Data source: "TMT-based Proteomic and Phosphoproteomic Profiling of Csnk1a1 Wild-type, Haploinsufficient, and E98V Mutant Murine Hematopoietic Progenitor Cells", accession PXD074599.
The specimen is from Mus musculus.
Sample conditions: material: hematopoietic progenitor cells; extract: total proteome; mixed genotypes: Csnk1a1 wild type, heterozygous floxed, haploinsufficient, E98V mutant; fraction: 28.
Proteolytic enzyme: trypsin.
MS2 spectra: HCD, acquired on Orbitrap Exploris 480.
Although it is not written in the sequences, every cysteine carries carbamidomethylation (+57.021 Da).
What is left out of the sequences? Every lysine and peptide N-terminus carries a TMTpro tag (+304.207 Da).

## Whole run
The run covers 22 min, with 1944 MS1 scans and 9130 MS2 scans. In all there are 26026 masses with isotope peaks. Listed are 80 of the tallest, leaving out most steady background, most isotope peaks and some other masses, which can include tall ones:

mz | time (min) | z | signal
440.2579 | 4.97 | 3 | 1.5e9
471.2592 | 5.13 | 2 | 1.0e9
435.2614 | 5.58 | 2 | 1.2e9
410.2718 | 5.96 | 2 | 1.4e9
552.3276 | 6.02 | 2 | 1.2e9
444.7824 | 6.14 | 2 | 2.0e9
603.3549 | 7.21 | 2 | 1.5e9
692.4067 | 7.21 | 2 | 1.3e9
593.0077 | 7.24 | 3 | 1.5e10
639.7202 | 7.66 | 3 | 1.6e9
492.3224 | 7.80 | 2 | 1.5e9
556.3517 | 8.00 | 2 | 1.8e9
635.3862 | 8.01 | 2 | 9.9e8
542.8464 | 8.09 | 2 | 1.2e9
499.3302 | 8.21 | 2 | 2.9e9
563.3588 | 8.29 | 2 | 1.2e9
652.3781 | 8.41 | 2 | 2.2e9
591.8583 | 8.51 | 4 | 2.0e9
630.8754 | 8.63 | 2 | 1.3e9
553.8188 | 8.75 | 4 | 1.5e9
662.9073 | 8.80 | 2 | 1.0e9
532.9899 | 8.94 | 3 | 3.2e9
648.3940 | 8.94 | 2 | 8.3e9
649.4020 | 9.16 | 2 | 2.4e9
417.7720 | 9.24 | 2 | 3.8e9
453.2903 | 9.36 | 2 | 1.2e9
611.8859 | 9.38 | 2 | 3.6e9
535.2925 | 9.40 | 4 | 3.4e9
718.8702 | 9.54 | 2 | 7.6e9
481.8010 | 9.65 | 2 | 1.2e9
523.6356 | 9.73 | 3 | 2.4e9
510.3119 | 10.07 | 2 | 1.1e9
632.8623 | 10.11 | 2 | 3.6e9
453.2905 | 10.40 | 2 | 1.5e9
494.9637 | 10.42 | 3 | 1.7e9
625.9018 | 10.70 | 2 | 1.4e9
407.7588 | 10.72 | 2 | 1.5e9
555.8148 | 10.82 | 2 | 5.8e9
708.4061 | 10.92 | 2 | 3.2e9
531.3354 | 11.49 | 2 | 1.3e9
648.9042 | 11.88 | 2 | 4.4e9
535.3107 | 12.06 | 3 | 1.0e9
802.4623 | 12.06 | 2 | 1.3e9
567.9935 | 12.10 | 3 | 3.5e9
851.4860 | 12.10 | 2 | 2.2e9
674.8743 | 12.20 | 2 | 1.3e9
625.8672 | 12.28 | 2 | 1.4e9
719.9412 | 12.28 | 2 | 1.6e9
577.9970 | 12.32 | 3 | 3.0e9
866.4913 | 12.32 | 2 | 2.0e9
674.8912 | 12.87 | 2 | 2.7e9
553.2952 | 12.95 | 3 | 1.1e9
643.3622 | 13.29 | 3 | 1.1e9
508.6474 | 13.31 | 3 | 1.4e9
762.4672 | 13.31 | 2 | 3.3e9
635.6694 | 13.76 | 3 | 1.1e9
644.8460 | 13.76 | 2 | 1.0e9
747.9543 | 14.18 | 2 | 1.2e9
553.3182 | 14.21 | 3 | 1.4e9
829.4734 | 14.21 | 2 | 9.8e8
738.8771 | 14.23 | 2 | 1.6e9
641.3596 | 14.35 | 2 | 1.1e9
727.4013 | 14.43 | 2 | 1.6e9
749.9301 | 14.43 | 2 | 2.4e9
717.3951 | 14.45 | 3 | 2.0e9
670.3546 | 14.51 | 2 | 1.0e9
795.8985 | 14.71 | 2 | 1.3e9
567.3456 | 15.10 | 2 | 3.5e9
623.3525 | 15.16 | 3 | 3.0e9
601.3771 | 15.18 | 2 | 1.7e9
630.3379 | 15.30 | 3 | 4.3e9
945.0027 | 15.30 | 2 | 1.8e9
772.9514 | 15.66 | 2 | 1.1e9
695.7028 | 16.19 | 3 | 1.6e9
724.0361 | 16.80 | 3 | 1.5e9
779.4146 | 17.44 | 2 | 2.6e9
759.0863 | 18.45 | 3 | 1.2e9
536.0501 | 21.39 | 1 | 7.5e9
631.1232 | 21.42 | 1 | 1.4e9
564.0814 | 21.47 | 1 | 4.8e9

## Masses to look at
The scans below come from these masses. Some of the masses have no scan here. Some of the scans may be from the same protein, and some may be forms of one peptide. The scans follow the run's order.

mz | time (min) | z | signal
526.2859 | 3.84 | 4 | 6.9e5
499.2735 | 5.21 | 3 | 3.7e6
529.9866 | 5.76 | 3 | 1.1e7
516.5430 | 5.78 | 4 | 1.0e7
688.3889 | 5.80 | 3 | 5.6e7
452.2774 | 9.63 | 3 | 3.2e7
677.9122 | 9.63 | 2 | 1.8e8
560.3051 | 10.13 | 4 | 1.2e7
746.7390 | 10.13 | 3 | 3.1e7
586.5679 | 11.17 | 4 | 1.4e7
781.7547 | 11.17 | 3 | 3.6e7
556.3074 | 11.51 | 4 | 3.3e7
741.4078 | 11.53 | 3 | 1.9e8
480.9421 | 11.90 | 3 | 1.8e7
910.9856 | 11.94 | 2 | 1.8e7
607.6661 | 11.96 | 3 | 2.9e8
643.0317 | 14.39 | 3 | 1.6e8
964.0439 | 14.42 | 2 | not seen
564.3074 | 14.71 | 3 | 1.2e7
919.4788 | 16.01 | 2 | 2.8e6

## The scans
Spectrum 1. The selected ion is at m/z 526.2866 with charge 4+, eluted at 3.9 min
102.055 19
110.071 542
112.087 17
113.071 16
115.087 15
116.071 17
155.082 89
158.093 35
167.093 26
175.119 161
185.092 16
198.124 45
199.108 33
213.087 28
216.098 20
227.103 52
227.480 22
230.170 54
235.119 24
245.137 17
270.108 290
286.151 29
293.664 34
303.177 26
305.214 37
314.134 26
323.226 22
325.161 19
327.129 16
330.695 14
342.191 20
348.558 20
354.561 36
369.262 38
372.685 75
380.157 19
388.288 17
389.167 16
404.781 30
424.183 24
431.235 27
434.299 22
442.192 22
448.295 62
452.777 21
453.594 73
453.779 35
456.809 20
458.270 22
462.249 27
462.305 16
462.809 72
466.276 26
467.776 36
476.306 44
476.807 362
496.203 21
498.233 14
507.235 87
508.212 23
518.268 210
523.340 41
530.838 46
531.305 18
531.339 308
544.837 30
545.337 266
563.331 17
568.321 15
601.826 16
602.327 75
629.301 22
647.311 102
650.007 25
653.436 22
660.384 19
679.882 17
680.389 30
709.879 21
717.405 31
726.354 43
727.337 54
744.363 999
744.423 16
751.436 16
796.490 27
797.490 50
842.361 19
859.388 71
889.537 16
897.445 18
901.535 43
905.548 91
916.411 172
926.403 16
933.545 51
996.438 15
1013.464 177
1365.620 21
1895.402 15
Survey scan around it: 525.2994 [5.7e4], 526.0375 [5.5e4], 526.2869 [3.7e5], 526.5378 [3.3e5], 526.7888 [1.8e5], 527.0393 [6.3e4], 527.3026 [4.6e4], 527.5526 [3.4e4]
Peptide: KASGHPGDPESQQR
Reliability: 99%
From: Talin-1 (Tln1, P26039)
Interpreted peaks: 175.119: y1 +R, 303.177: y2 +Q, 431.235: y3 +Q, 518.268: y4 +S, 647.311: y5 +E, 744.363: y6 +P, 372.685: y6^2, 859.388: y7 +D, 916.411: y8 +G, 1013.464: y9 +P, 507.235: y9^2, 1365.620: y13, 369.262: b1^2 +K, 404.781: b2^2 +A, 448.295: b3^2 +S, 476.807: b4^2 +G, 545.337: b5^2 +H, 679.882: b8^2 +PGD, 453.594: b8^3, 158.093: y1-NH3, 286.151: y2-NH3, 629.301: y5-H2O, 726.354: y6-H2O, 727.337: y6-NH3, 842.361: y7-NH3, 996.438: y9-NH3, 498.233: y9-H2O^2, 155.082: int. PG, 185.092: int. DP-CO, 199.108: int. PE-CO, 213.087: int. DP, 216.098: int. SQ, 227.103: int. PE, 235.119: int. HP, 270.108: int. PGD, 314.134: int. PES, 442.192: int. PESQ, 496.203: int. PGDPE, 102.055: E immonium, 110.071: H immonium, 112.087: R-NH3 immonium, 305.214: whole tag

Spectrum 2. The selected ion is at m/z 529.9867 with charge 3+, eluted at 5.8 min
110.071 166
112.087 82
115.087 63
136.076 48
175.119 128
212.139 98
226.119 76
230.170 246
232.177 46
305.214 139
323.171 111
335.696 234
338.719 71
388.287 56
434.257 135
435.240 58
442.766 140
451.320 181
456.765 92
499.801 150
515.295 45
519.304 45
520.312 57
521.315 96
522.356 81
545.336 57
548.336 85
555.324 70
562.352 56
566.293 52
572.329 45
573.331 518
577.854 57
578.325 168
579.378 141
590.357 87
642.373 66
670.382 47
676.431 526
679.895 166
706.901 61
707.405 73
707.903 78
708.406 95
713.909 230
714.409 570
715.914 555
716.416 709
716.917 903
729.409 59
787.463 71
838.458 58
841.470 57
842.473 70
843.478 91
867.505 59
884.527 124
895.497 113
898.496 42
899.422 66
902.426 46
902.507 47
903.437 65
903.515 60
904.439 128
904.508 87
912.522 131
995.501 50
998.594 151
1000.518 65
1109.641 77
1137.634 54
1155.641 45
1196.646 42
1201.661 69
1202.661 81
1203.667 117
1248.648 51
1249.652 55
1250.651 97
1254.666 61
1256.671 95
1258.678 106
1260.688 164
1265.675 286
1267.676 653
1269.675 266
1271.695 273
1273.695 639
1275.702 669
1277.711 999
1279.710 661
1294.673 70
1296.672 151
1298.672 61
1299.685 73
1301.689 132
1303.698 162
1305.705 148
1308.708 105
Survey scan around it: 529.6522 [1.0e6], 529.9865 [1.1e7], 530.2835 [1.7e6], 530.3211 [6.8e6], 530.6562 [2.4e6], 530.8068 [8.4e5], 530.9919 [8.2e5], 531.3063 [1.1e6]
Peptide: ERPPQPGAK
Reliability: 99%
From: ETS domain-containing protein Elk-4 (Elk4, P41158)
Interpreted peaks: 451.320: y1 +K, 522.356: y2 +A, 579.378: y3 +G, 676.431: y4 +P, 338.719: y4^2, 998.594: y7 +PPQ, 499.801: y7^2, 577.854: y8^2 +R, 434.257: b1 +E, 590.357: b2 +R, 912.522: b5 +PPQ, 456.765: b5^2, 1137.634: b8 +PGA, 787.463: y5-NH3, 442.766: y6-NH3^2, 573.331: b2-NH3, 670.382: b3-NH3, 335.696: b3-NH3^2, 895.497: b5-NH3, 884.527: a5, 1109.641: a8, 112.087: R-NH3 immonium, 305.214: whole tag

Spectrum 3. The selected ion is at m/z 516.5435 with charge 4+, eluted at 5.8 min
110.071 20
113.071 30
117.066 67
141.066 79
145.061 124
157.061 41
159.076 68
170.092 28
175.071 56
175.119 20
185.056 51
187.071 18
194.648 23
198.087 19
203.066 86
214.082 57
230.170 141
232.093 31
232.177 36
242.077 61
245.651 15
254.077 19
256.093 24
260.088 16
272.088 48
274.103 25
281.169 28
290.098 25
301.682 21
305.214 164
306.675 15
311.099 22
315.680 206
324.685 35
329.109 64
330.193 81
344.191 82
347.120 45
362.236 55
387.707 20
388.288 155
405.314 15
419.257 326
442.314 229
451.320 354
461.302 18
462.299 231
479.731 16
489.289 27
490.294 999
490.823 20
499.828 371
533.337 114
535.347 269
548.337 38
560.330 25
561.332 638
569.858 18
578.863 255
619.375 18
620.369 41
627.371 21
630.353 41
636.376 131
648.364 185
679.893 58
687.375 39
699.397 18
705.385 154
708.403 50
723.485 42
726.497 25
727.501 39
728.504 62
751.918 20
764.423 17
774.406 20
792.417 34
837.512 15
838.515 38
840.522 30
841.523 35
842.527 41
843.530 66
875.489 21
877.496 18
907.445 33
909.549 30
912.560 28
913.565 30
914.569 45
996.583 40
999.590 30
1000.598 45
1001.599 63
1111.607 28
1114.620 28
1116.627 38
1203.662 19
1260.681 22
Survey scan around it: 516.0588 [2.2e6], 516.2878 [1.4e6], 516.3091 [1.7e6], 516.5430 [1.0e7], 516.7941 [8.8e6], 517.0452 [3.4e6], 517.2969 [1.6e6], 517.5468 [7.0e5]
Peptide: GGAASGSDSADKK
Reliability: 99%
From: Peptidyl-prolyl cis-trans isomerase NIMA-interacting 4 (Pin4, Q9CWW6)
Interpreted peaks: 451.320: y1 +K, 442.314: y2^2 +K, 499.828: y3^2 +D, 535.347: y4^2 +A, 578.863: y5^2 +S, 636.376: y6^2 +D, 679.893: y7^2 +S, 708.403: y8^2 +G, 751.918: y9^2 +S, 362.236: b1 +G, 419.257: b2 +G, 490.294: b3 +A, 561.332: b4 +A, 648.364: b5 +S, 705.385: b6 +G, 792.417: b7 +S, 907.445: b8 +D, 490.823: y3-H2O^2, 569.858: y5-H2O^2, 627.371: y6-H2O^2, 699.397: y8-H2O^2, 630.353: b5-H2O, 687.375: b6-H2O, 774.406: b7-H2O, 462.299: a3, 533.337: a4, 620.369: a5, 764.423: a7, 117.066: int. SG-CO, 141.066: int. AS-H2O, 145.061: int. SG, 159.076: int. AS, 175.071: int. SD-CO, 185.056: int. SD-H2O, 187.071: int. AD, 203.066: int. SD, 214.082: int. SGS-H2O, 232.093: int. SGS, 242.077: int. GSD-H2O, 256.093: int. DSA-H2O, 260.088: int. GSD, 272.088: int. SDS-H2O, 274.103: int. DSA, 290.098: int. SDS, 347.120: int. SGSD, 548.337: int. DK, 619.375: int. ADK, 305.214: whole tag

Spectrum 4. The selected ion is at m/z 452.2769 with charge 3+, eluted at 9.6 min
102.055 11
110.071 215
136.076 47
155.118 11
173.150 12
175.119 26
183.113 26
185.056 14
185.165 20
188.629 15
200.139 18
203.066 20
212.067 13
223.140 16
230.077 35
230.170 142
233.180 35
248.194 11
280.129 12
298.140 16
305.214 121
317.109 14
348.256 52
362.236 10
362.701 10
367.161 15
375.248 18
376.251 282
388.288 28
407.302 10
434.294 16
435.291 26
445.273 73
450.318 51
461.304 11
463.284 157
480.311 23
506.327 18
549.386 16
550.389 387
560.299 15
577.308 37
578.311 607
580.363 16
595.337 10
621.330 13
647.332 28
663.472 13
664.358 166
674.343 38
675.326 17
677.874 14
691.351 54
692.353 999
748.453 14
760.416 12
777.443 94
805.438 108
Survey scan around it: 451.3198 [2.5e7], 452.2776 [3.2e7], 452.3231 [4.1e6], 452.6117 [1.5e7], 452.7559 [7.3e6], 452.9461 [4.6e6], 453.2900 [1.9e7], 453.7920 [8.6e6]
Peptide: ASDNLVK
Reliability: 95%
From: Talin-1 (Tln1, P26039)
Interpreted peaks: 550.389: y2 +VK, 663.472: y3 +L, 376.251: b1 +A, 463.284: b2 +S, 578.311: b3 +D, 692.353: b4 +N, 805.438: b5 +L, 434.294: y1-NH3, 445.273: b2-H2O, 560.299: b3-H2O, 674.343: b4-H2O, 675.326: b4-NH3, 348.256: a1, 435.291: a2, 664.358: a4, 777.443: a5, 185.056: int. SD-H2O, 203.066: int. SD, 230.077: int. DN, 317.109: int. SDN, 305.214: whole tag

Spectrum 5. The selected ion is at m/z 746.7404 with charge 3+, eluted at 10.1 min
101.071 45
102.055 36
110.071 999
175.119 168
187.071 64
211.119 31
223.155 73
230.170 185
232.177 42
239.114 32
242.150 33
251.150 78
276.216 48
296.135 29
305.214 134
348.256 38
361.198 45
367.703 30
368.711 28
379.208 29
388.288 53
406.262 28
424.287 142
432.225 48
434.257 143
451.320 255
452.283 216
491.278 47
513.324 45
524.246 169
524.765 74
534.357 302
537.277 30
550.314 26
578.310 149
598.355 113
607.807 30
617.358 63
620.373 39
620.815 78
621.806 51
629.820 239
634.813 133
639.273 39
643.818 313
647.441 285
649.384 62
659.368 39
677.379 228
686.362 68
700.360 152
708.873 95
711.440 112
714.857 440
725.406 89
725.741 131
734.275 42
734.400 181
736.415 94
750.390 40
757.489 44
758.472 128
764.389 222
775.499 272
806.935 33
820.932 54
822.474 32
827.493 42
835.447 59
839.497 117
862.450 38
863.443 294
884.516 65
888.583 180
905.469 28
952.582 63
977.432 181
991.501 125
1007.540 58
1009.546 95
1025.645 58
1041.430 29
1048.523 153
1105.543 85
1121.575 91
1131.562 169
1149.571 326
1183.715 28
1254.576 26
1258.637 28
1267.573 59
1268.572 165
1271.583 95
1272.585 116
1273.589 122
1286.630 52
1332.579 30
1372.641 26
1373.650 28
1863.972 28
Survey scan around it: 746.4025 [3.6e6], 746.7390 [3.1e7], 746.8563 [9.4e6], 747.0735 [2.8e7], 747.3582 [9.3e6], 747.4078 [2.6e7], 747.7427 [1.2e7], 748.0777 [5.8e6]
Peptide: EGSVGEQGTHLQLM(+15.99)K
Reliability: 99%
From: Antigen peptide transporter 1 (Tap1, P21958)
Interpreted peaks: 451.320: y1 +K, 598.355: y2 +M(+15.99), 711.440: y3 +L, 839.497: y4 +Q, 952.582: y5 +L, 434.257: b1 +E, 491.278: b2 +G, 578.310: b3 +S, 677.379: b4 +V, 734.400: b5 +G, 863.443: b6 +E, 991.501: b7 +Q, 1048.523: b8 +G, 1149.571: b9 +T, 1286.630: b10 +H, 643.818: b10^2, 700.360: b11^2 +L, 764.389: b12^2 +Q, 820.932: b13^2 +L, 534.357: y2-CH4SO, 647.441: y3-CH4SO, 775.499: y4-CH4SO, 822.474: y4-NH3, 888.583: y5-CH4SO, 1025.645: y6-CH4SO, 1183.715: y8-CH4SO, 659.368: b4-H2O, 1131.562: b9-H2O, 634.813: b10-H2O^2, 406.262: a1, 550.314: a3, 649.384: a4, 835.447: a6, 1121.575: a9, 1258.637: a10, 725.406: precursor-CH4SO^3, 187.071: int. GE, 211.119: int. TH-CO, 223.155: int. HL-CO, 239.114: int. TH, 242.150: int. LQ, 251.150: int. HL, 296.135: int. GTH, 379.208: int. HLQ, 101.071: Q immonium, 102.055: E immonium, 110.071: H immonium, 305.214: whole tag, 725.741: precursor-CH4SO^3 13C

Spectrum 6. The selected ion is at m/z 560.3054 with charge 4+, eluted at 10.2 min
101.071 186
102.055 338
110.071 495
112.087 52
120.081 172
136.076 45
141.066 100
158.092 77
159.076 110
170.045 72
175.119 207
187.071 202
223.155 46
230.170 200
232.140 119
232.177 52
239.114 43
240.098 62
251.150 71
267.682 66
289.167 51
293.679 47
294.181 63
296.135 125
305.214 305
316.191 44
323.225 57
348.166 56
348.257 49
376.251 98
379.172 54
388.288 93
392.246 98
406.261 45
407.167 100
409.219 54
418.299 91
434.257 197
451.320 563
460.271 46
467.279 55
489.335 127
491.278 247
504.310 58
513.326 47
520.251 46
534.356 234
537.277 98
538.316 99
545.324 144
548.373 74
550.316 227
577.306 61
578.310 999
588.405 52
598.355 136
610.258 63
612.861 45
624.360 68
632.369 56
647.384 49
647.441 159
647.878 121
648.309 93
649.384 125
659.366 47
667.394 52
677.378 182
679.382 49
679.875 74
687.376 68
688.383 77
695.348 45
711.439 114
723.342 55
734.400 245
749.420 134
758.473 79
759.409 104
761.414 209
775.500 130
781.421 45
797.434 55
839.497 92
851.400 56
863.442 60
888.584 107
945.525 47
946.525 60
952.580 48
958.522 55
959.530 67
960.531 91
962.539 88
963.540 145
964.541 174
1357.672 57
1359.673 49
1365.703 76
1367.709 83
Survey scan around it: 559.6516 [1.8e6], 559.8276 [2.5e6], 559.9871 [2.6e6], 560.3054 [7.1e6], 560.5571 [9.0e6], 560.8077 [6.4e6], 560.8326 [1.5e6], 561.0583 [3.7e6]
Same neutral mass as scan 5, at another charge and at about the same time. Shared peaks include that scan's b4, b5, b6, y1, y2, y3, y4 and y5.
Peptide: EGSVGEQGTHLQLM(+15.99)K
Reliability: 99%
From: Antigen peptide transporter 1 (Tap1, P21958)
Interpreted peaks: 451.320: y1 +K, 598.355: y2 +M(+15.99), 711.439: y3 +L, 839.497: y4 +Q, 952.580: y5 +L, 545.324: y6^2 +H, 624.360: y8^2 +GT, 688.383: y9^2 +Q, 781.421: y11^2 +GE, 434.257: b1 +E, 491.278: b2 +G, 578.310: b3 +S, 677.378: b4 +V, 734.400: b5 +G, 863.442: b6 +E, 534.356: y2-CH4SO, 647.441: y3-CH4SO, 775.500: y4-CH4SO, 888.584: y5-CH4SO, 513.326: y6-CH4SO^2, 679.382: y9-H2O^2, 679.875: y9-NH3^2, 749.420: y11-CH4SO^2, 659.366: b4-H2O, 406.261: a1, 550.316: a3, 649.384: a4, 296.135: int. GTH, 409.219: int. GTHL, 101.071: Q immonium, 102.055: E immonium, 110.071: H immonium, 305.214: whole tag

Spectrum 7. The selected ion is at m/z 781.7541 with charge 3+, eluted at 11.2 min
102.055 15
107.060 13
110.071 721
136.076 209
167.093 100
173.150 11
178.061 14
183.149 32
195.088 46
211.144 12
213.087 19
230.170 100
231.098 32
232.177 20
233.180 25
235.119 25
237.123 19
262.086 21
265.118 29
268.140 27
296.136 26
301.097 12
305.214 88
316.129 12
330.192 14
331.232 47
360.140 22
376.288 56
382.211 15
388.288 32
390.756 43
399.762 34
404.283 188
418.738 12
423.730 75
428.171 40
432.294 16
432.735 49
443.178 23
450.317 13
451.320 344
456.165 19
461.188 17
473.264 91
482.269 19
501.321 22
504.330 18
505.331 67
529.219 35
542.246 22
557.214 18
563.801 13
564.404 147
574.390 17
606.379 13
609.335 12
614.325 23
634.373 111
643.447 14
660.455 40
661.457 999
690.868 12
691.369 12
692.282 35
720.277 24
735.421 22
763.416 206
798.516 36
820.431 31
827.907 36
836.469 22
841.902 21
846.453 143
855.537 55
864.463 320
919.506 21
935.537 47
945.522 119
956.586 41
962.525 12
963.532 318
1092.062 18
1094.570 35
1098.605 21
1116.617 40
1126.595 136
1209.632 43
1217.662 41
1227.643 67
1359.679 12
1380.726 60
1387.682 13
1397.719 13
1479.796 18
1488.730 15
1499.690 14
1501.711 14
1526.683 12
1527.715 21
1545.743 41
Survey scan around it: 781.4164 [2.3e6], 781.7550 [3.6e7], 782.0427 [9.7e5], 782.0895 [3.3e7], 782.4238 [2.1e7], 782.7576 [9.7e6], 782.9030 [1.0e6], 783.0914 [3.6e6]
Peptide: VTEETVYTCTGHPLK
Reliability: 99%
From: Replication factor C subunit 5 (Rfc5, Q9D0F6)
Interpreted peaks: 451.320: y1 +K, 564.404: y2 +L, 661.457: y3 +P, 331.232: y3^2, 798.516: y4 +H, 399.762: y4^2, 855.537: y5 +G, 956.586: y6 +T, 1116.617: y7 +C, 1217.662: y8 +T, 609.335: y8^2, 1380.726: y9 +Y, 690.868: y9^2, 1479.796: y10 +V, 404.283: b1 +V, 505.331: b2 +T, 634.373: b3 +E, 763.416: b4 +E, 864.463: b5 +T, 963.532: b6 +V, 1126.595: b7 +Y, 1227.643: b8 +T, 1387.682: b9 +C, 1488.730: b10 +T, 1545.743: b11 +G, 841.902: b12^2 +H, 643.447: y3-H2O, 1098.605: y7-H2O, 846.453: b5-H2O, 945.522: b6-H2O, 1209.632: b8-H2O, 376.288: a1, 606.379: a3, 735.421: a4, 836.469: a5, 935.537: a6, 1359.679: a9, 167.093: int. GH-CO, 183.149: int. PL-CO, 195.088: int. GH, 211.144: int. PL, 213.087: int. TE-H2O, 231.098: int. TE, 235.119: int. HP, 237.123: int. YT-CO, 262.086: int. TC, 265.118: int. YT, 296.136: int. TGH, 360.140: int. TEE, 456.165: int. CTGH, 461.188: int. TEET, 102.055: E immonium, 110.071: H immonium, 136.076: Y immonium, 305.214: whole tag, 691.369: y9^2 13C

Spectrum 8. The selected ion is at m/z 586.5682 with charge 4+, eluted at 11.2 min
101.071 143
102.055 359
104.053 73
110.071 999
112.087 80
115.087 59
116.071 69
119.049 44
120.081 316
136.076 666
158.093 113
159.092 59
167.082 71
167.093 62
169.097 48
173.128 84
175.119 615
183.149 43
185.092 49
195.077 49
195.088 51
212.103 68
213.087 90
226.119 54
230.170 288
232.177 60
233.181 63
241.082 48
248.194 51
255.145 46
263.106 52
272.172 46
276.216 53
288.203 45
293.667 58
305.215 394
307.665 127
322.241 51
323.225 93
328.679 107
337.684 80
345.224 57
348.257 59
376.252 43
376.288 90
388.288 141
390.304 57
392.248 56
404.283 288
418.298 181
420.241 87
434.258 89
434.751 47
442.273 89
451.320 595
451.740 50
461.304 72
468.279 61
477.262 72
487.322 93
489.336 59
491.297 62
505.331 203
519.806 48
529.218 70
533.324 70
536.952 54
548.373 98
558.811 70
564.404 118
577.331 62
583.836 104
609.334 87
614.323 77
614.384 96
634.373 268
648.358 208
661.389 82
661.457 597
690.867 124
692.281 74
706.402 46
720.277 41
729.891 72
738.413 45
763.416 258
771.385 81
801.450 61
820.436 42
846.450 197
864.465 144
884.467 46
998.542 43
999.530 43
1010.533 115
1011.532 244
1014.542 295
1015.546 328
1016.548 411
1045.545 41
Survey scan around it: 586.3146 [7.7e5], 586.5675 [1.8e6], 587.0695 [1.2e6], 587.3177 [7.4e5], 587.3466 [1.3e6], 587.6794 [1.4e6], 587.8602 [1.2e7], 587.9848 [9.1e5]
The same neutral mass as scan 7, at another charge and at about the same time. Recurring here: scan 7's b3, b4, b5, y1, y2, y3, y8^2 and y9^2.
Peptide: VTEETVYTCTGHPLK
Reliability: 99%
From: Replication factor C subunit 5 (Rfc5, Q9D0F6)
Interpreted peaks: 451.320: y1 +K, 564.404: y2 +L, 661.457: y3 +P, 558.811: y7^2, 609.334: y8^2 +T, 690.867: y9^2 +Y, 404.283: b1 +V, 505.331: b2 +T, 634.373: b3 +E, 763.416: b4 +E, 864.465: b5 +T, 487.322: b2-H2O, 846.450: b5-H2O, 376.288: a1, 102.055: E immonium, 110.071: H immonium, 136.076: Y immonium, 305.215: whole tag

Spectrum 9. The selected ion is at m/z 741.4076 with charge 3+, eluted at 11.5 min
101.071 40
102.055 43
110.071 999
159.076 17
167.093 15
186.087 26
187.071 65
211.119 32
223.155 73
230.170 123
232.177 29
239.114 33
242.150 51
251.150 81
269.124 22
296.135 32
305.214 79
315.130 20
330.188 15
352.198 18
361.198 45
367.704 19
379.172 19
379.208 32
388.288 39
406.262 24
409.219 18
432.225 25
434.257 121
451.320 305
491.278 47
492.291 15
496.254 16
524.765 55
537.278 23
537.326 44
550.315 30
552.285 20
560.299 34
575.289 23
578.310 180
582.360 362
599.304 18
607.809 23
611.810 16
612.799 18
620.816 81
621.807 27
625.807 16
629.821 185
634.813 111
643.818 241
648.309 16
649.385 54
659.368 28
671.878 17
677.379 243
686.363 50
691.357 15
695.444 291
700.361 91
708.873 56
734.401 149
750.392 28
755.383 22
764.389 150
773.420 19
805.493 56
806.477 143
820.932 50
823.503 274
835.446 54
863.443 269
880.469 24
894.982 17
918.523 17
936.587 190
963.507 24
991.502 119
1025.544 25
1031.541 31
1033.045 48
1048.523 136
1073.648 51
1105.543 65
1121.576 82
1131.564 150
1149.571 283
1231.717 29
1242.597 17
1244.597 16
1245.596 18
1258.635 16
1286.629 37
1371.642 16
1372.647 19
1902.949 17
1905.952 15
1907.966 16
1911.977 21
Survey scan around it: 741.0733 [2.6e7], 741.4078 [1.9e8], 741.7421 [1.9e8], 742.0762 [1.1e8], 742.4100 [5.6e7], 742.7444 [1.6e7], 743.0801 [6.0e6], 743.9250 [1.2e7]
Against scan 6, the neutral mass is about 15.99 Da lighter. Shared peaks include that scan's b1, b2, b3, b4, b5, b6 and y1. Moved by the same mass, divided by the ion's charge: that scan's y2 to 582.360, y3 to 695.444, y4 to 823.503, y5 to 936.587, y6^2 to 537.326.
Peptide: EGSVGEQGTHLQLMK
Reliability: 99%
From: Antigen peptide transporter 1 (Tap1, P21958)
Interpreted peaks: 451.320: y1 +K, 582.360: y2 +M, 695.444: y3 +L, 823.503: y4 +Q, 936.587: y5 +L, 1073.648: y6 +H, 537.326: y6^2, 1231.717: y8 +GT, 773.420: y11^2 +GEQ, 894.982: y14^2 +GSV, 434.257: b1 +E, 491.278: b2 +G, 578.310: b3 +S, 677.379: b4 +V, 734.401: b5 +G, 863.443: b6 +E, 991.502: b7 +Q, 1048.523: b8 +G, 1149.571: b9 +T, 1286.629: b10 +H, 643.818: b10^2, 700.361: b11^2 +L, 764.389: b12^2 +Q, 820.932: b13^2 +L, 805.493: y4-H2O, 806.477: y4-NH3, 671.878: y9-NH3^2, 560.299: b3-H2O, 659.368: b4-H2O, 1131.564: b9-H2O, 634.813: b10-H2O^2, 691.357: b11-H2O^2, 755.383: b12-H2O^2, 406.262: a1, 550.315: a3, 649.385: a4, 835.446: a6, 963.507: a7, 1121.576: a9, 1258.635: a10, 159.076: int. GT, 186.087: int. QG, 187.071: int. GE, 211.119: int. TH-CO, 223.155: int. HL-CO, 239.114: int. TH, 242.150: int. LQ, 251.150: int. HL, 296.135: int. GTH, 315.130: int. GEQ, 352.198: int. THL, 379.208: int. HLQ, 409.219: int. GTHL, 492.291: int. HLQL, 101.071: Q immonium, 102.055: E immonium, 110.071: H immonium, 305.214: whole tag

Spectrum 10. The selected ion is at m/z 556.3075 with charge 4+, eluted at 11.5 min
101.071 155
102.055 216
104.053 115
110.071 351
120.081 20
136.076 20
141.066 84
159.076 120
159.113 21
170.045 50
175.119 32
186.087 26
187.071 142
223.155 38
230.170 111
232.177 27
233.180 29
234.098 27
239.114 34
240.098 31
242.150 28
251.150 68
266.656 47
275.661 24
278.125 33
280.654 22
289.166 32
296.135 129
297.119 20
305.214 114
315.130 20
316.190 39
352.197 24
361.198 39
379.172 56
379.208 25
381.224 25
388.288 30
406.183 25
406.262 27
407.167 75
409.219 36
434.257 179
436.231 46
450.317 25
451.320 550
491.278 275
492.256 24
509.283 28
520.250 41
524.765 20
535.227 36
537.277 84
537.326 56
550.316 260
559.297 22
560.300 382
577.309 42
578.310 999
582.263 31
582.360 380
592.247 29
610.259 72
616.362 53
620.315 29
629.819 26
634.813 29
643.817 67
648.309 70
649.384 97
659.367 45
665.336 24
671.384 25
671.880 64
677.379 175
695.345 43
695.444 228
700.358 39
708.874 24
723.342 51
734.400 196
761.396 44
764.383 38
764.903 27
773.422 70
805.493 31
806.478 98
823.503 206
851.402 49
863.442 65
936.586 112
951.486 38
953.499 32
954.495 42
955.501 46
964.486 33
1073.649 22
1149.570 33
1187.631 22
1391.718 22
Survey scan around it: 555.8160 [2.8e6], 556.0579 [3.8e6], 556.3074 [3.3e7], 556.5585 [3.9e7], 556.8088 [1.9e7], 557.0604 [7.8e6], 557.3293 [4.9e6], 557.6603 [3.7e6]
Same neutral mass as scan 9, in a different charge state and at about the same time. Shared peaks include scan 9's y1, y2, y3, y4, y5, y6, y6^2 and y11^2.
Peptide: EGSVGEQGTHLQLMK
Reliability: 99%
From: Antigen peptide transporter 1 (Tap1, P21958)
Interpreted peaks: 451.320: y1 +K, 582.360: y2 +M, 695.444: y3 +L, 823.503: y4 +Q, 936.586: y5 +L, 1073.649: y6 +H, 537.326: y6^2, 616.362: y8^2 +GT, 773.422: y11^2 +GEQ, 434.257: b1 +E, 491.278: b2 +G, 578.310: b3 +S, 677.379: b4 +V, 734.400: b5 +G, 863.442: b6 +E, 1149.570: b9 +QGT, 643.817: b10^2 +H, 700.358: b11^2 +L, 764.383: b12^2 +Q, 805.493: y4-H2O, 806.478: y4-NH3, 671.384: y9-H2O^2, 671.880: y9-NH3^2, 764.903: y11-NH3^2, 560.300: b3-H2O, 659.367: b4-H2O, 634.813: b10-H2O^2, 406.262: a1, 550.316: a3, 649.384: a4, 141.066: int. GT-H2O, 159.076: int. GT, 186.087: int. QG, 187.071: int. GE, 223.155: int. HL-CO, 239.114: int. TH, 242.150: int. LQ, 251.150: int. HL, 278.125: int. GTH-H2O, 296.135: int. GTH, 297.119: int. GEQ-H2O, 315.130: int. GEQ, 352.197: int. THL, 379.208: int. HLQ, 409.219: int. GTHL, 101.071: Q immonium, 102.055: E immonium, 104.053: M immonium, 110.071: H immonium, 305.214: whole tag

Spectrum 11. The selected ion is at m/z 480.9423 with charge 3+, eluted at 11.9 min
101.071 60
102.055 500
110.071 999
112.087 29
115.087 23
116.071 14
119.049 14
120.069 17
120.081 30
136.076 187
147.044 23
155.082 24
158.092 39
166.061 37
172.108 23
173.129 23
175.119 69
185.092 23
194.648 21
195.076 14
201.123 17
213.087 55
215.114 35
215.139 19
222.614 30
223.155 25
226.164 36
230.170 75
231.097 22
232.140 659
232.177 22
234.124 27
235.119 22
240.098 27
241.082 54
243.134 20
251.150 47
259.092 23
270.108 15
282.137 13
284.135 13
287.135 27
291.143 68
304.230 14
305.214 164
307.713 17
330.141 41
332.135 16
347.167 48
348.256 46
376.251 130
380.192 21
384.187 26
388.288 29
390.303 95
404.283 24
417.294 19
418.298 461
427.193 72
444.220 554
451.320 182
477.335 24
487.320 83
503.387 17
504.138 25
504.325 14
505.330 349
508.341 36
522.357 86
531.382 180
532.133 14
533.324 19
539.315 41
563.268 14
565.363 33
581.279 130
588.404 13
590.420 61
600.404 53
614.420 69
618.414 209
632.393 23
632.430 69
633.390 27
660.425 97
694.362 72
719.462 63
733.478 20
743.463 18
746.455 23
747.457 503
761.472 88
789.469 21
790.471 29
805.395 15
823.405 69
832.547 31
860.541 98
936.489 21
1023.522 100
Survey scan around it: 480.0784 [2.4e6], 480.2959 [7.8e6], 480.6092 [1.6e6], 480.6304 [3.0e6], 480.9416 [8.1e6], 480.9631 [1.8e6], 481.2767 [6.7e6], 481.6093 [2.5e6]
Peptide: LSIELHPDGR
Reliability: 99%
From: Transcription initiation factor TFIID subunit 7 (Taf7, Q9R1C0)
Interpreted peaks: 175.119: y1 +R, 232.140: y2 +G, 347.167: y3 +D, 444.220: y4 +P, 222.614: y4^2, 581.279: y5 +H, 291.143: y5^2, 694.362: y6 +L, 823.405: y7 +E, 936.489: y8 +I, 1023.522: y9 +S, 418.298: b1 +L, 505.330: b2 +S, 618.414: b3 +I, 747.457: b4 +E, 860.541: b5 +L, 158.092: y1-NH3, 215.114: y2-NH3, 330.141: y3-NH3, 427.193: y4-NH3, 563.268: y5-H2O, 282.137: y5-H2O^2, 805.395: y7-H2O, 487.320: b2-H2O, 600.404: b3-H2O, 390.303: a1, 477.335: a2, 590.420: a3, 719.462: a4, 832.547: a5, 173.129: int. SI-CO, 185.092: int. PD-CO, 201.123: int. SI, 213.087: int. PD, 215.139: int. IE-CO, 223.155: int. LH-CO, 235.119: int. HP, 243.134: int. IE, 251.150: int. LH, 270.108: int. PDG, 380.192: int. ELH, 102.055: E immonium, 110.071: H immonium, 112.087: R-NH3 immonium, 305.214: whole tag

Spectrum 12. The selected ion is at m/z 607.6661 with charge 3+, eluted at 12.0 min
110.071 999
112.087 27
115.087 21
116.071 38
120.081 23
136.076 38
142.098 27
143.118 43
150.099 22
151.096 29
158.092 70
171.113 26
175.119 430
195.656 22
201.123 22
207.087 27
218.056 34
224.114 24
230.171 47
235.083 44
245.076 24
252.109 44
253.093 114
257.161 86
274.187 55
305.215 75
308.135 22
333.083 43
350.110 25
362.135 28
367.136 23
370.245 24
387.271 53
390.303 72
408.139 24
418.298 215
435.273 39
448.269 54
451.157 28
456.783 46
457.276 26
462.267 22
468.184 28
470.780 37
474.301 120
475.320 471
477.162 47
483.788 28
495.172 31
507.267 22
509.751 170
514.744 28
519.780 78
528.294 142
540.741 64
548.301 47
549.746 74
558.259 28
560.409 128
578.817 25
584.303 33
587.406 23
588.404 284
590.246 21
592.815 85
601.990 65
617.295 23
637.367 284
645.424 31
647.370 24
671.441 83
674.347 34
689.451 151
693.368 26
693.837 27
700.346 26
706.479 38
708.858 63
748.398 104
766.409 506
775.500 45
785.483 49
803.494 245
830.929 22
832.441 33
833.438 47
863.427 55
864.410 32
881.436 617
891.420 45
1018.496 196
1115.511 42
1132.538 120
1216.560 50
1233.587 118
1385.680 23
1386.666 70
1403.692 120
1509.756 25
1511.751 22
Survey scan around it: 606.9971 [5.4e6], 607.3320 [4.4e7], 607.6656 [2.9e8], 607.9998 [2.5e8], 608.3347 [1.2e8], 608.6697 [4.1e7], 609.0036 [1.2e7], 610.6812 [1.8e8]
Peptide: IGITNHDEYSLVR
Reliability: 99%
From: Talin-1 (Tln1, P26039)
Interpreted peaks: 175.119: y1 +R, 274.187: y2 +V, 387.271: y3 +L, 474.301: y4 +S, 637.367: y5 +Y, 766.409: y6 +E, 881.436: y7 +D, 1018.496: y8 +H, 509.751: y8^2, 1132.538: y9 +N, 1233.587: y10 +T, 617.295: y10^2, 1403.692: y12 +GI, 418.298: b1 +I, 475.320: b2 +G, 588.404: b3 +I, 689.451: b4 +T, 803.494: b5 +N, 470.780: b6^2 +H, 528.294: b7^2 +D, 592.815: b8^2 +E, 674.347: b9^2 +Y, 158.092: y1-NH3, 257.161: y2-NH3, 370.245: y3-NH3, 457.276: y4-NH3, 748.398: y6-H2O, 863.427: y7-H2O, 864.410: y7-NH3, 1115.511: y9-NH3, 558.259: y9-NH3^2, 1216.560: y10-NH3, 1385.680: y12-H2O, 1386.666: y12-NH3, 693.837: y12-NH3^2, 671.441: b4-H2O, 785.483: b5-H2O, 462.267: b6-NH3^2, 519.780: b7-NH3^2, 584.303: b8-NH3^2, 708.858: b10-H2O^2, 390.303: a1, 560.409: a3, 775.500: a5, 601.990: precursor-NH3^3, 143.118: int. GI-CO, 171.113: int. GI, 201.123: int. SL, 224.114: int. NH-CO, 245.076: int. DE, 252.109: int. NH, 253.093: int. HD, 367.136: int. NHD, 408.139: int. DEY, 468.184: int. TNHD, 495.172: int. DEYS, 110.071: H immonium, 112.087: R-NH3 immonium, 136.076: Y immonium, 305.215: whole tag

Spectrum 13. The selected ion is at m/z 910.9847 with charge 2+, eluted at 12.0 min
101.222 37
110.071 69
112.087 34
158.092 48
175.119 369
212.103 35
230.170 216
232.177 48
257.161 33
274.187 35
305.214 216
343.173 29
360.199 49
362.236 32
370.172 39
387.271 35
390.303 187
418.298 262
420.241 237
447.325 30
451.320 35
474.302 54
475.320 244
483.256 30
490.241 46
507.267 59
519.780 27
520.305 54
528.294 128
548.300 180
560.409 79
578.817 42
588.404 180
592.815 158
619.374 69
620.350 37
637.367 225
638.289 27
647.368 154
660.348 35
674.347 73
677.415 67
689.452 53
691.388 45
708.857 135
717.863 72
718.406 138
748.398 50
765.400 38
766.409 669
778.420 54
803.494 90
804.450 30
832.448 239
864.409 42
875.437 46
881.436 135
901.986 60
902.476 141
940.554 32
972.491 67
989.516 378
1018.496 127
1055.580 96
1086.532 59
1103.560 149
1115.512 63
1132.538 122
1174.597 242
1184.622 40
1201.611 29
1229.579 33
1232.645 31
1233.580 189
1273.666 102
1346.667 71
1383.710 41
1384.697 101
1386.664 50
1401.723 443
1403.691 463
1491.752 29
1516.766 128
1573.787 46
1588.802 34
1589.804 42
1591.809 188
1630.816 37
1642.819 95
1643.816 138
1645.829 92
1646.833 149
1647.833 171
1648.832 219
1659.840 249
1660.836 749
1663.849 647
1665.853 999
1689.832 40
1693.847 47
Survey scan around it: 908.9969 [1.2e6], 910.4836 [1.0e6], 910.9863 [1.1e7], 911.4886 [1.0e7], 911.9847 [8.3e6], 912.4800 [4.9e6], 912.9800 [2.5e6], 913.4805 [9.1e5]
The same neutral mass as scan 12, at another charge and at about the same time. Shared peaks include scan 12's y4, y5, y6, y7, y8, y9, y10 and y12.
Peptide: IGITNHDEYSLVR
Reliability: 90%
From: Talin-1 (Tln1, P26039)
Interpreted peaks: 175.119: y1 +R, 274.187: y2 +V, 387.271: y3 +L, 474.302: y4 +S, 637.367: y5 +Y, 766.409: y6 +E, 881.436: y7 +D, 1018.496: y8 +H, 1132.538: y9 +N, 1233.580: y10 +T, 1346.667: y11 +I, 1403.691: y12 +G, 418.298: b1 +I, 475.320: b2 +G, 588.404: b3 +I, 689.452: b4 +T, 803.494: b5 +N, 940.554: b6 +H, 1055.580: b7 +D, 528.294: b7^2, 1184.622: b8 +E, 592.815: b8^2, 674.347: b9^2 +Y, 717.863: b10^2 +S, 158.092: y1-NH3, 257.161: y2-NH3, 748.398: y6-H2O, 864.409: y7-NH3, 1115.512: y9-NH3, 1386.664: y12-NH3, 519.780: b7-NH3^2, 708.857: b10-H2O^2, 765.400: b11-H2O^2, 390.303: a1, 447.325: a2, 560.409: a3, 901.986: precursor-H2O^2, 902.476: precursor-NH3^2, 110.071: H immonium, 112.087: R-NH3 immonium, 305.214: whole tag

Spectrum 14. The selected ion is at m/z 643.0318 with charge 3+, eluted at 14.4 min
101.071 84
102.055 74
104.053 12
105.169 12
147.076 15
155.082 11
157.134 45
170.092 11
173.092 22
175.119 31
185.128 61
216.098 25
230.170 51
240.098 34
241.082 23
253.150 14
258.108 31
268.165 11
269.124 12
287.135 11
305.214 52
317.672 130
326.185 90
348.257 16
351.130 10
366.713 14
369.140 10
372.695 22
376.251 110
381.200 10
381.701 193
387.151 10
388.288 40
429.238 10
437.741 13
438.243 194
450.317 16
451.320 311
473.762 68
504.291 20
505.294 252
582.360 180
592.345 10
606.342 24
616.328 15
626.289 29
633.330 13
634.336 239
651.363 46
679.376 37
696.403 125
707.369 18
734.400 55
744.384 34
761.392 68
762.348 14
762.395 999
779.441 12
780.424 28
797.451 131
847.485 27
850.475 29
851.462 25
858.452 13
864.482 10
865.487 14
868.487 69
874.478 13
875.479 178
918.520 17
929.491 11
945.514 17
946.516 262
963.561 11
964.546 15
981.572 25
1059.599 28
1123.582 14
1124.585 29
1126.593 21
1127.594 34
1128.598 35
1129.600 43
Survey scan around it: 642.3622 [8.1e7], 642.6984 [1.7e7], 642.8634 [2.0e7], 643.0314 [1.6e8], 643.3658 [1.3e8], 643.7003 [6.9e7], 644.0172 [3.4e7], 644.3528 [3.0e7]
Peptide: AEEQLALATNMK
Reliability: 99%
From: Neutrophil cytosol factor 2 (Ncf2, O70145)
Interpreted peaks: 451.320: y1 +K, 582.360: y2 +M, 696.403: y3 +N, 797.451: y4 +T, 868.487: y5 +A, 981.572: y6 +L, 376.251: b1 +A, 505.294: b2 +E, 634.336: b3 +E, 762.395: b4 +Q, 875.479: b5 +L, 946.516: b6 +A, 1059.599: b7 +L, 679.376: y3-NH3, 779.441: y4-H2O, 780.424: y4-NH3, 850.475: y5-H2O, 851.462: y5-NH3, 963.561: y6-H2O, 964.546: y6-NH3, 616.328: b3-H2O, 744.384: b4-H2O, 858.452: b5-NH3, 929.491: b6-NH3, 348.257: a1, 606.342: a3, 734.400: a4, 847.485: a5, 918.520: a6, 155.082: int. AT-H2O, 157.134: int. LA-CO, 173.092: int. AT, 185.128: int. LA, 216.098: int. TN, 240.098: int. EQ-H2O, 258.108: int. EQ, 269.124: int. ATN-H2O, 287.135: int. ATN, 369.140: int. EEQ-H2O, 387.151: int. EEQ, 101.071: Q immonium, 102.055: E immonium, 104.053: M immonium, 305.214: whole tag

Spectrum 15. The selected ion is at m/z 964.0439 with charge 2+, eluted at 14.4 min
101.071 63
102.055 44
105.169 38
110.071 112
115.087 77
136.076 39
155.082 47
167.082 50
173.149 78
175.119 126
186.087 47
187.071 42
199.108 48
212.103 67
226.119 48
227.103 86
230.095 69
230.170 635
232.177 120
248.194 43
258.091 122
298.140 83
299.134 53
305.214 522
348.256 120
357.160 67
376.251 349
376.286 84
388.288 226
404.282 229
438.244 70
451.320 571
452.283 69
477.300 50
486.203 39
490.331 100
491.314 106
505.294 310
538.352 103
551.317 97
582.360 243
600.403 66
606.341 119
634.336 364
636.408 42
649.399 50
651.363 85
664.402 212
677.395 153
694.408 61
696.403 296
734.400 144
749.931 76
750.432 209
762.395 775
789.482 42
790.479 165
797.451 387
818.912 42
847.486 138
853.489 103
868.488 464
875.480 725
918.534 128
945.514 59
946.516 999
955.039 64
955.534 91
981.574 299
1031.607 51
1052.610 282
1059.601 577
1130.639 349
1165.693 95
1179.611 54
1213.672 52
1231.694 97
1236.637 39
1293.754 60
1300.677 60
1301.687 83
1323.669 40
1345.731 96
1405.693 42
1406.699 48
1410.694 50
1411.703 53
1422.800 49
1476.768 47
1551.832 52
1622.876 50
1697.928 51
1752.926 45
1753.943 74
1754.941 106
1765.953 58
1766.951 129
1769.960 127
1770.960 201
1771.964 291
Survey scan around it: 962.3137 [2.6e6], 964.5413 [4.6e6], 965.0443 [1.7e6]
Same neutral mass as scan 14, at another charge and at about the same time. The peaks in common include that scan's b6, b7, y1, y2, y3, y4, y5 and y6.
Peptide: AEEQLALATNMK
Reliability: 99%
From: Neutrophil cytosol factor 2 (Ncf2, O70145)
Interpreted peaks: 451.320: y1 +K, 582.360: y2 +M, 696.403: y3 +N, 797.451: y4 +T, 868.488: y5 +A, 981.574: y6 +L, 1052.610: y7 +A, 1165.693: y8 +L, 1293.754: y9 +Q, 1422.800: y10 +E, 1551.832: y11 +E, 376.251: b1 +A, 505.294: b2 +E, 634.336: b3 +E, 762.395: b4 +Q, 875.480: b5 +L, 946.516: b6 +A, 1059.601: b7 +L, 1130.639: b8 +A, 1231.694: b9 +T, 1345.731: b10 +N, 1476.768: b11 +M, 1213.672: b9-H2O, 348.256: a1, 477.300: a2, 606.341: a3, 734.400: a4, 847.486: a5, 1031.607: a7, 955.039: precursor-H2O^2, 955.534: precursor-NH3^2, 101.071: Q immonium, 102.055: E immonium, 305.214: whole tag

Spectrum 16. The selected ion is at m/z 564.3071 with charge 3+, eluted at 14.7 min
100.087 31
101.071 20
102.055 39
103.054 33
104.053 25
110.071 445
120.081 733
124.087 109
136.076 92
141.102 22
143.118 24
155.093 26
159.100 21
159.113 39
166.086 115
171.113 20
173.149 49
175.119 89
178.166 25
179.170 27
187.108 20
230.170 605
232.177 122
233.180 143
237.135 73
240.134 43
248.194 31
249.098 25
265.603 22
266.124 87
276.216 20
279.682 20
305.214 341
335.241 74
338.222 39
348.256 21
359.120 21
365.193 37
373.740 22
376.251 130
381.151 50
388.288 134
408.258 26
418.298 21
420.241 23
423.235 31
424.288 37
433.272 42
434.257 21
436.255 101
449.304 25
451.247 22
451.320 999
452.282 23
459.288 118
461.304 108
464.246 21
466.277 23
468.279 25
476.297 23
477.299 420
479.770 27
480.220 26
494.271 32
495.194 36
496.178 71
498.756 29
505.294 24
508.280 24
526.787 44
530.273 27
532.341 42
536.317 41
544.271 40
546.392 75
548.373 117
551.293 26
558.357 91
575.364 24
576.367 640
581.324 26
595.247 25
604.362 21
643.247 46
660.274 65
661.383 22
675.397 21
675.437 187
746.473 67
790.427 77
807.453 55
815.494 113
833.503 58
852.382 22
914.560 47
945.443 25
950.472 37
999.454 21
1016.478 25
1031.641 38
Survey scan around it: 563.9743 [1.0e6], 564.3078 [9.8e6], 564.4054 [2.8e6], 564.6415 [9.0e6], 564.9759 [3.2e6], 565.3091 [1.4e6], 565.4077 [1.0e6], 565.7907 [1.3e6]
Peptide: ATVVASVVHQDNF
Reliability: 99%
From: Neutrophil cytosol factor 2 (Ncf2, O70145)
Interpreted peaks: 166.086: y1 +F, 660.274: y5, 945.443: y8 +SVV, 1016.478: y9 +A, 376.251: b1 +A, 477.299: b2 +T, 576.367: b3 +V, 675.437: b4 +V, 746.473: b5 +A, 833.503: b6 +S, 1031.641: b8 +VV, 643.247: y5-NH3, 999.454: y9-NH3, 459.288: b2-H2O, 558.357: b3-H2O, 815.494: b6-H2O, 914.560: b7-H2O, 348.256: a1, 449.304: a2, 548.373: a3, 143.118: int. VA-CO, 159.113: int. SV-CO, 171.113: int. VA, 187.108: int. SV, 237.135: int. VH, 266.124: int. HQ, 365.193: int. VHQ, 381.151: int. HQD, 423.235: int. SVVH, 480.220: int. VHQD, 495.194: int. HQDN, 101.071: Q immonium, 110.071: H immonium, 120.081: F immonium, 305.214: whole tag

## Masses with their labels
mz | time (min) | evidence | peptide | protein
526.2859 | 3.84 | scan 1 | KASGHPGDPESQQR | Tln1
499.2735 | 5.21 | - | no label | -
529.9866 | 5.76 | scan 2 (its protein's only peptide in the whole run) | ERPPQPGAK | Elk4 (rests on one peptide)
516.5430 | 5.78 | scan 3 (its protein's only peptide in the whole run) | GGAASGSDSADKK | Pin4 (rests on one peptide)
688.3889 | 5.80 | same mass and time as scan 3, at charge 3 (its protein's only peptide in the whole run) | GGAASGSDSADKK | Pin4 (rests on one peptide)
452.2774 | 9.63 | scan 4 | ASDNLVK | Tln1
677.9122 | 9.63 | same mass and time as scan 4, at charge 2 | ASDNLVK | Tln1
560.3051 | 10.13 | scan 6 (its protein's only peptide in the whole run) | EGSVGEQGTHLQLM(+15.99)K | Tap1 (rests on one peptide)
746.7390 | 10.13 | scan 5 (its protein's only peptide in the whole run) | EGSVGEQGTHLQLM(+15.99)K | Tap1 (rests on one peptide)
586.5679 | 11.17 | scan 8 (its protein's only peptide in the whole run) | VTEETVYTCTGHPLK | Rfc5 (rests on one peptide)
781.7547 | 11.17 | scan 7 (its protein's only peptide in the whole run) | VTEETVYTCTGHPLK | Rfc5 (rests on one peptide)
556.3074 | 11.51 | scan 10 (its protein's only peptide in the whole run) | EGSVGEQGTHLQLMK | Tap1 (rests on one peptide)
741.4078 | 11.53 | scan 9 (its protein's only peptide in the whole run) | EGSVGEQGTHLQLMK | Tap1 (rests on one peptide)
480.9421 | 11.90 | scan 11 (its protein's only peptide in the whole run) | LSIELHPDGR | Taf7 (rests on one peptide)
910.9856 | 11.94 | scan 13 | IGITNHDEYSLVR | Tln1
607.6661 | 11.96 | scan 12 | IGITNHDEYSLVR | Tln1
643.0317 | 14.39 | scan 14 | AEEQLALATNMK | Ncf2
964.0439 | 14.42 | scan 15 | AEEQLALATNMK | Ncf2
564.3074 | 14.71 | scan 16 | ATVVASVVHQDNF | Ncf2
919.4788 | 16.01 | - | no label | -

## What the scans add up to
- Scans 1, 4, 12 and 13: 3 peptides of Talin-1 (Tln1, P26039). These scans cover residues 119-131, 1171-1184 and 2466-2472 of its 2541 residues.
- Scans 14, 15 and 16: 2 peptides of Neutrophil cytosol factor 2 (Ncf2, O70145). These scans cover residues 140-151 and 202-214 of its 525 residues.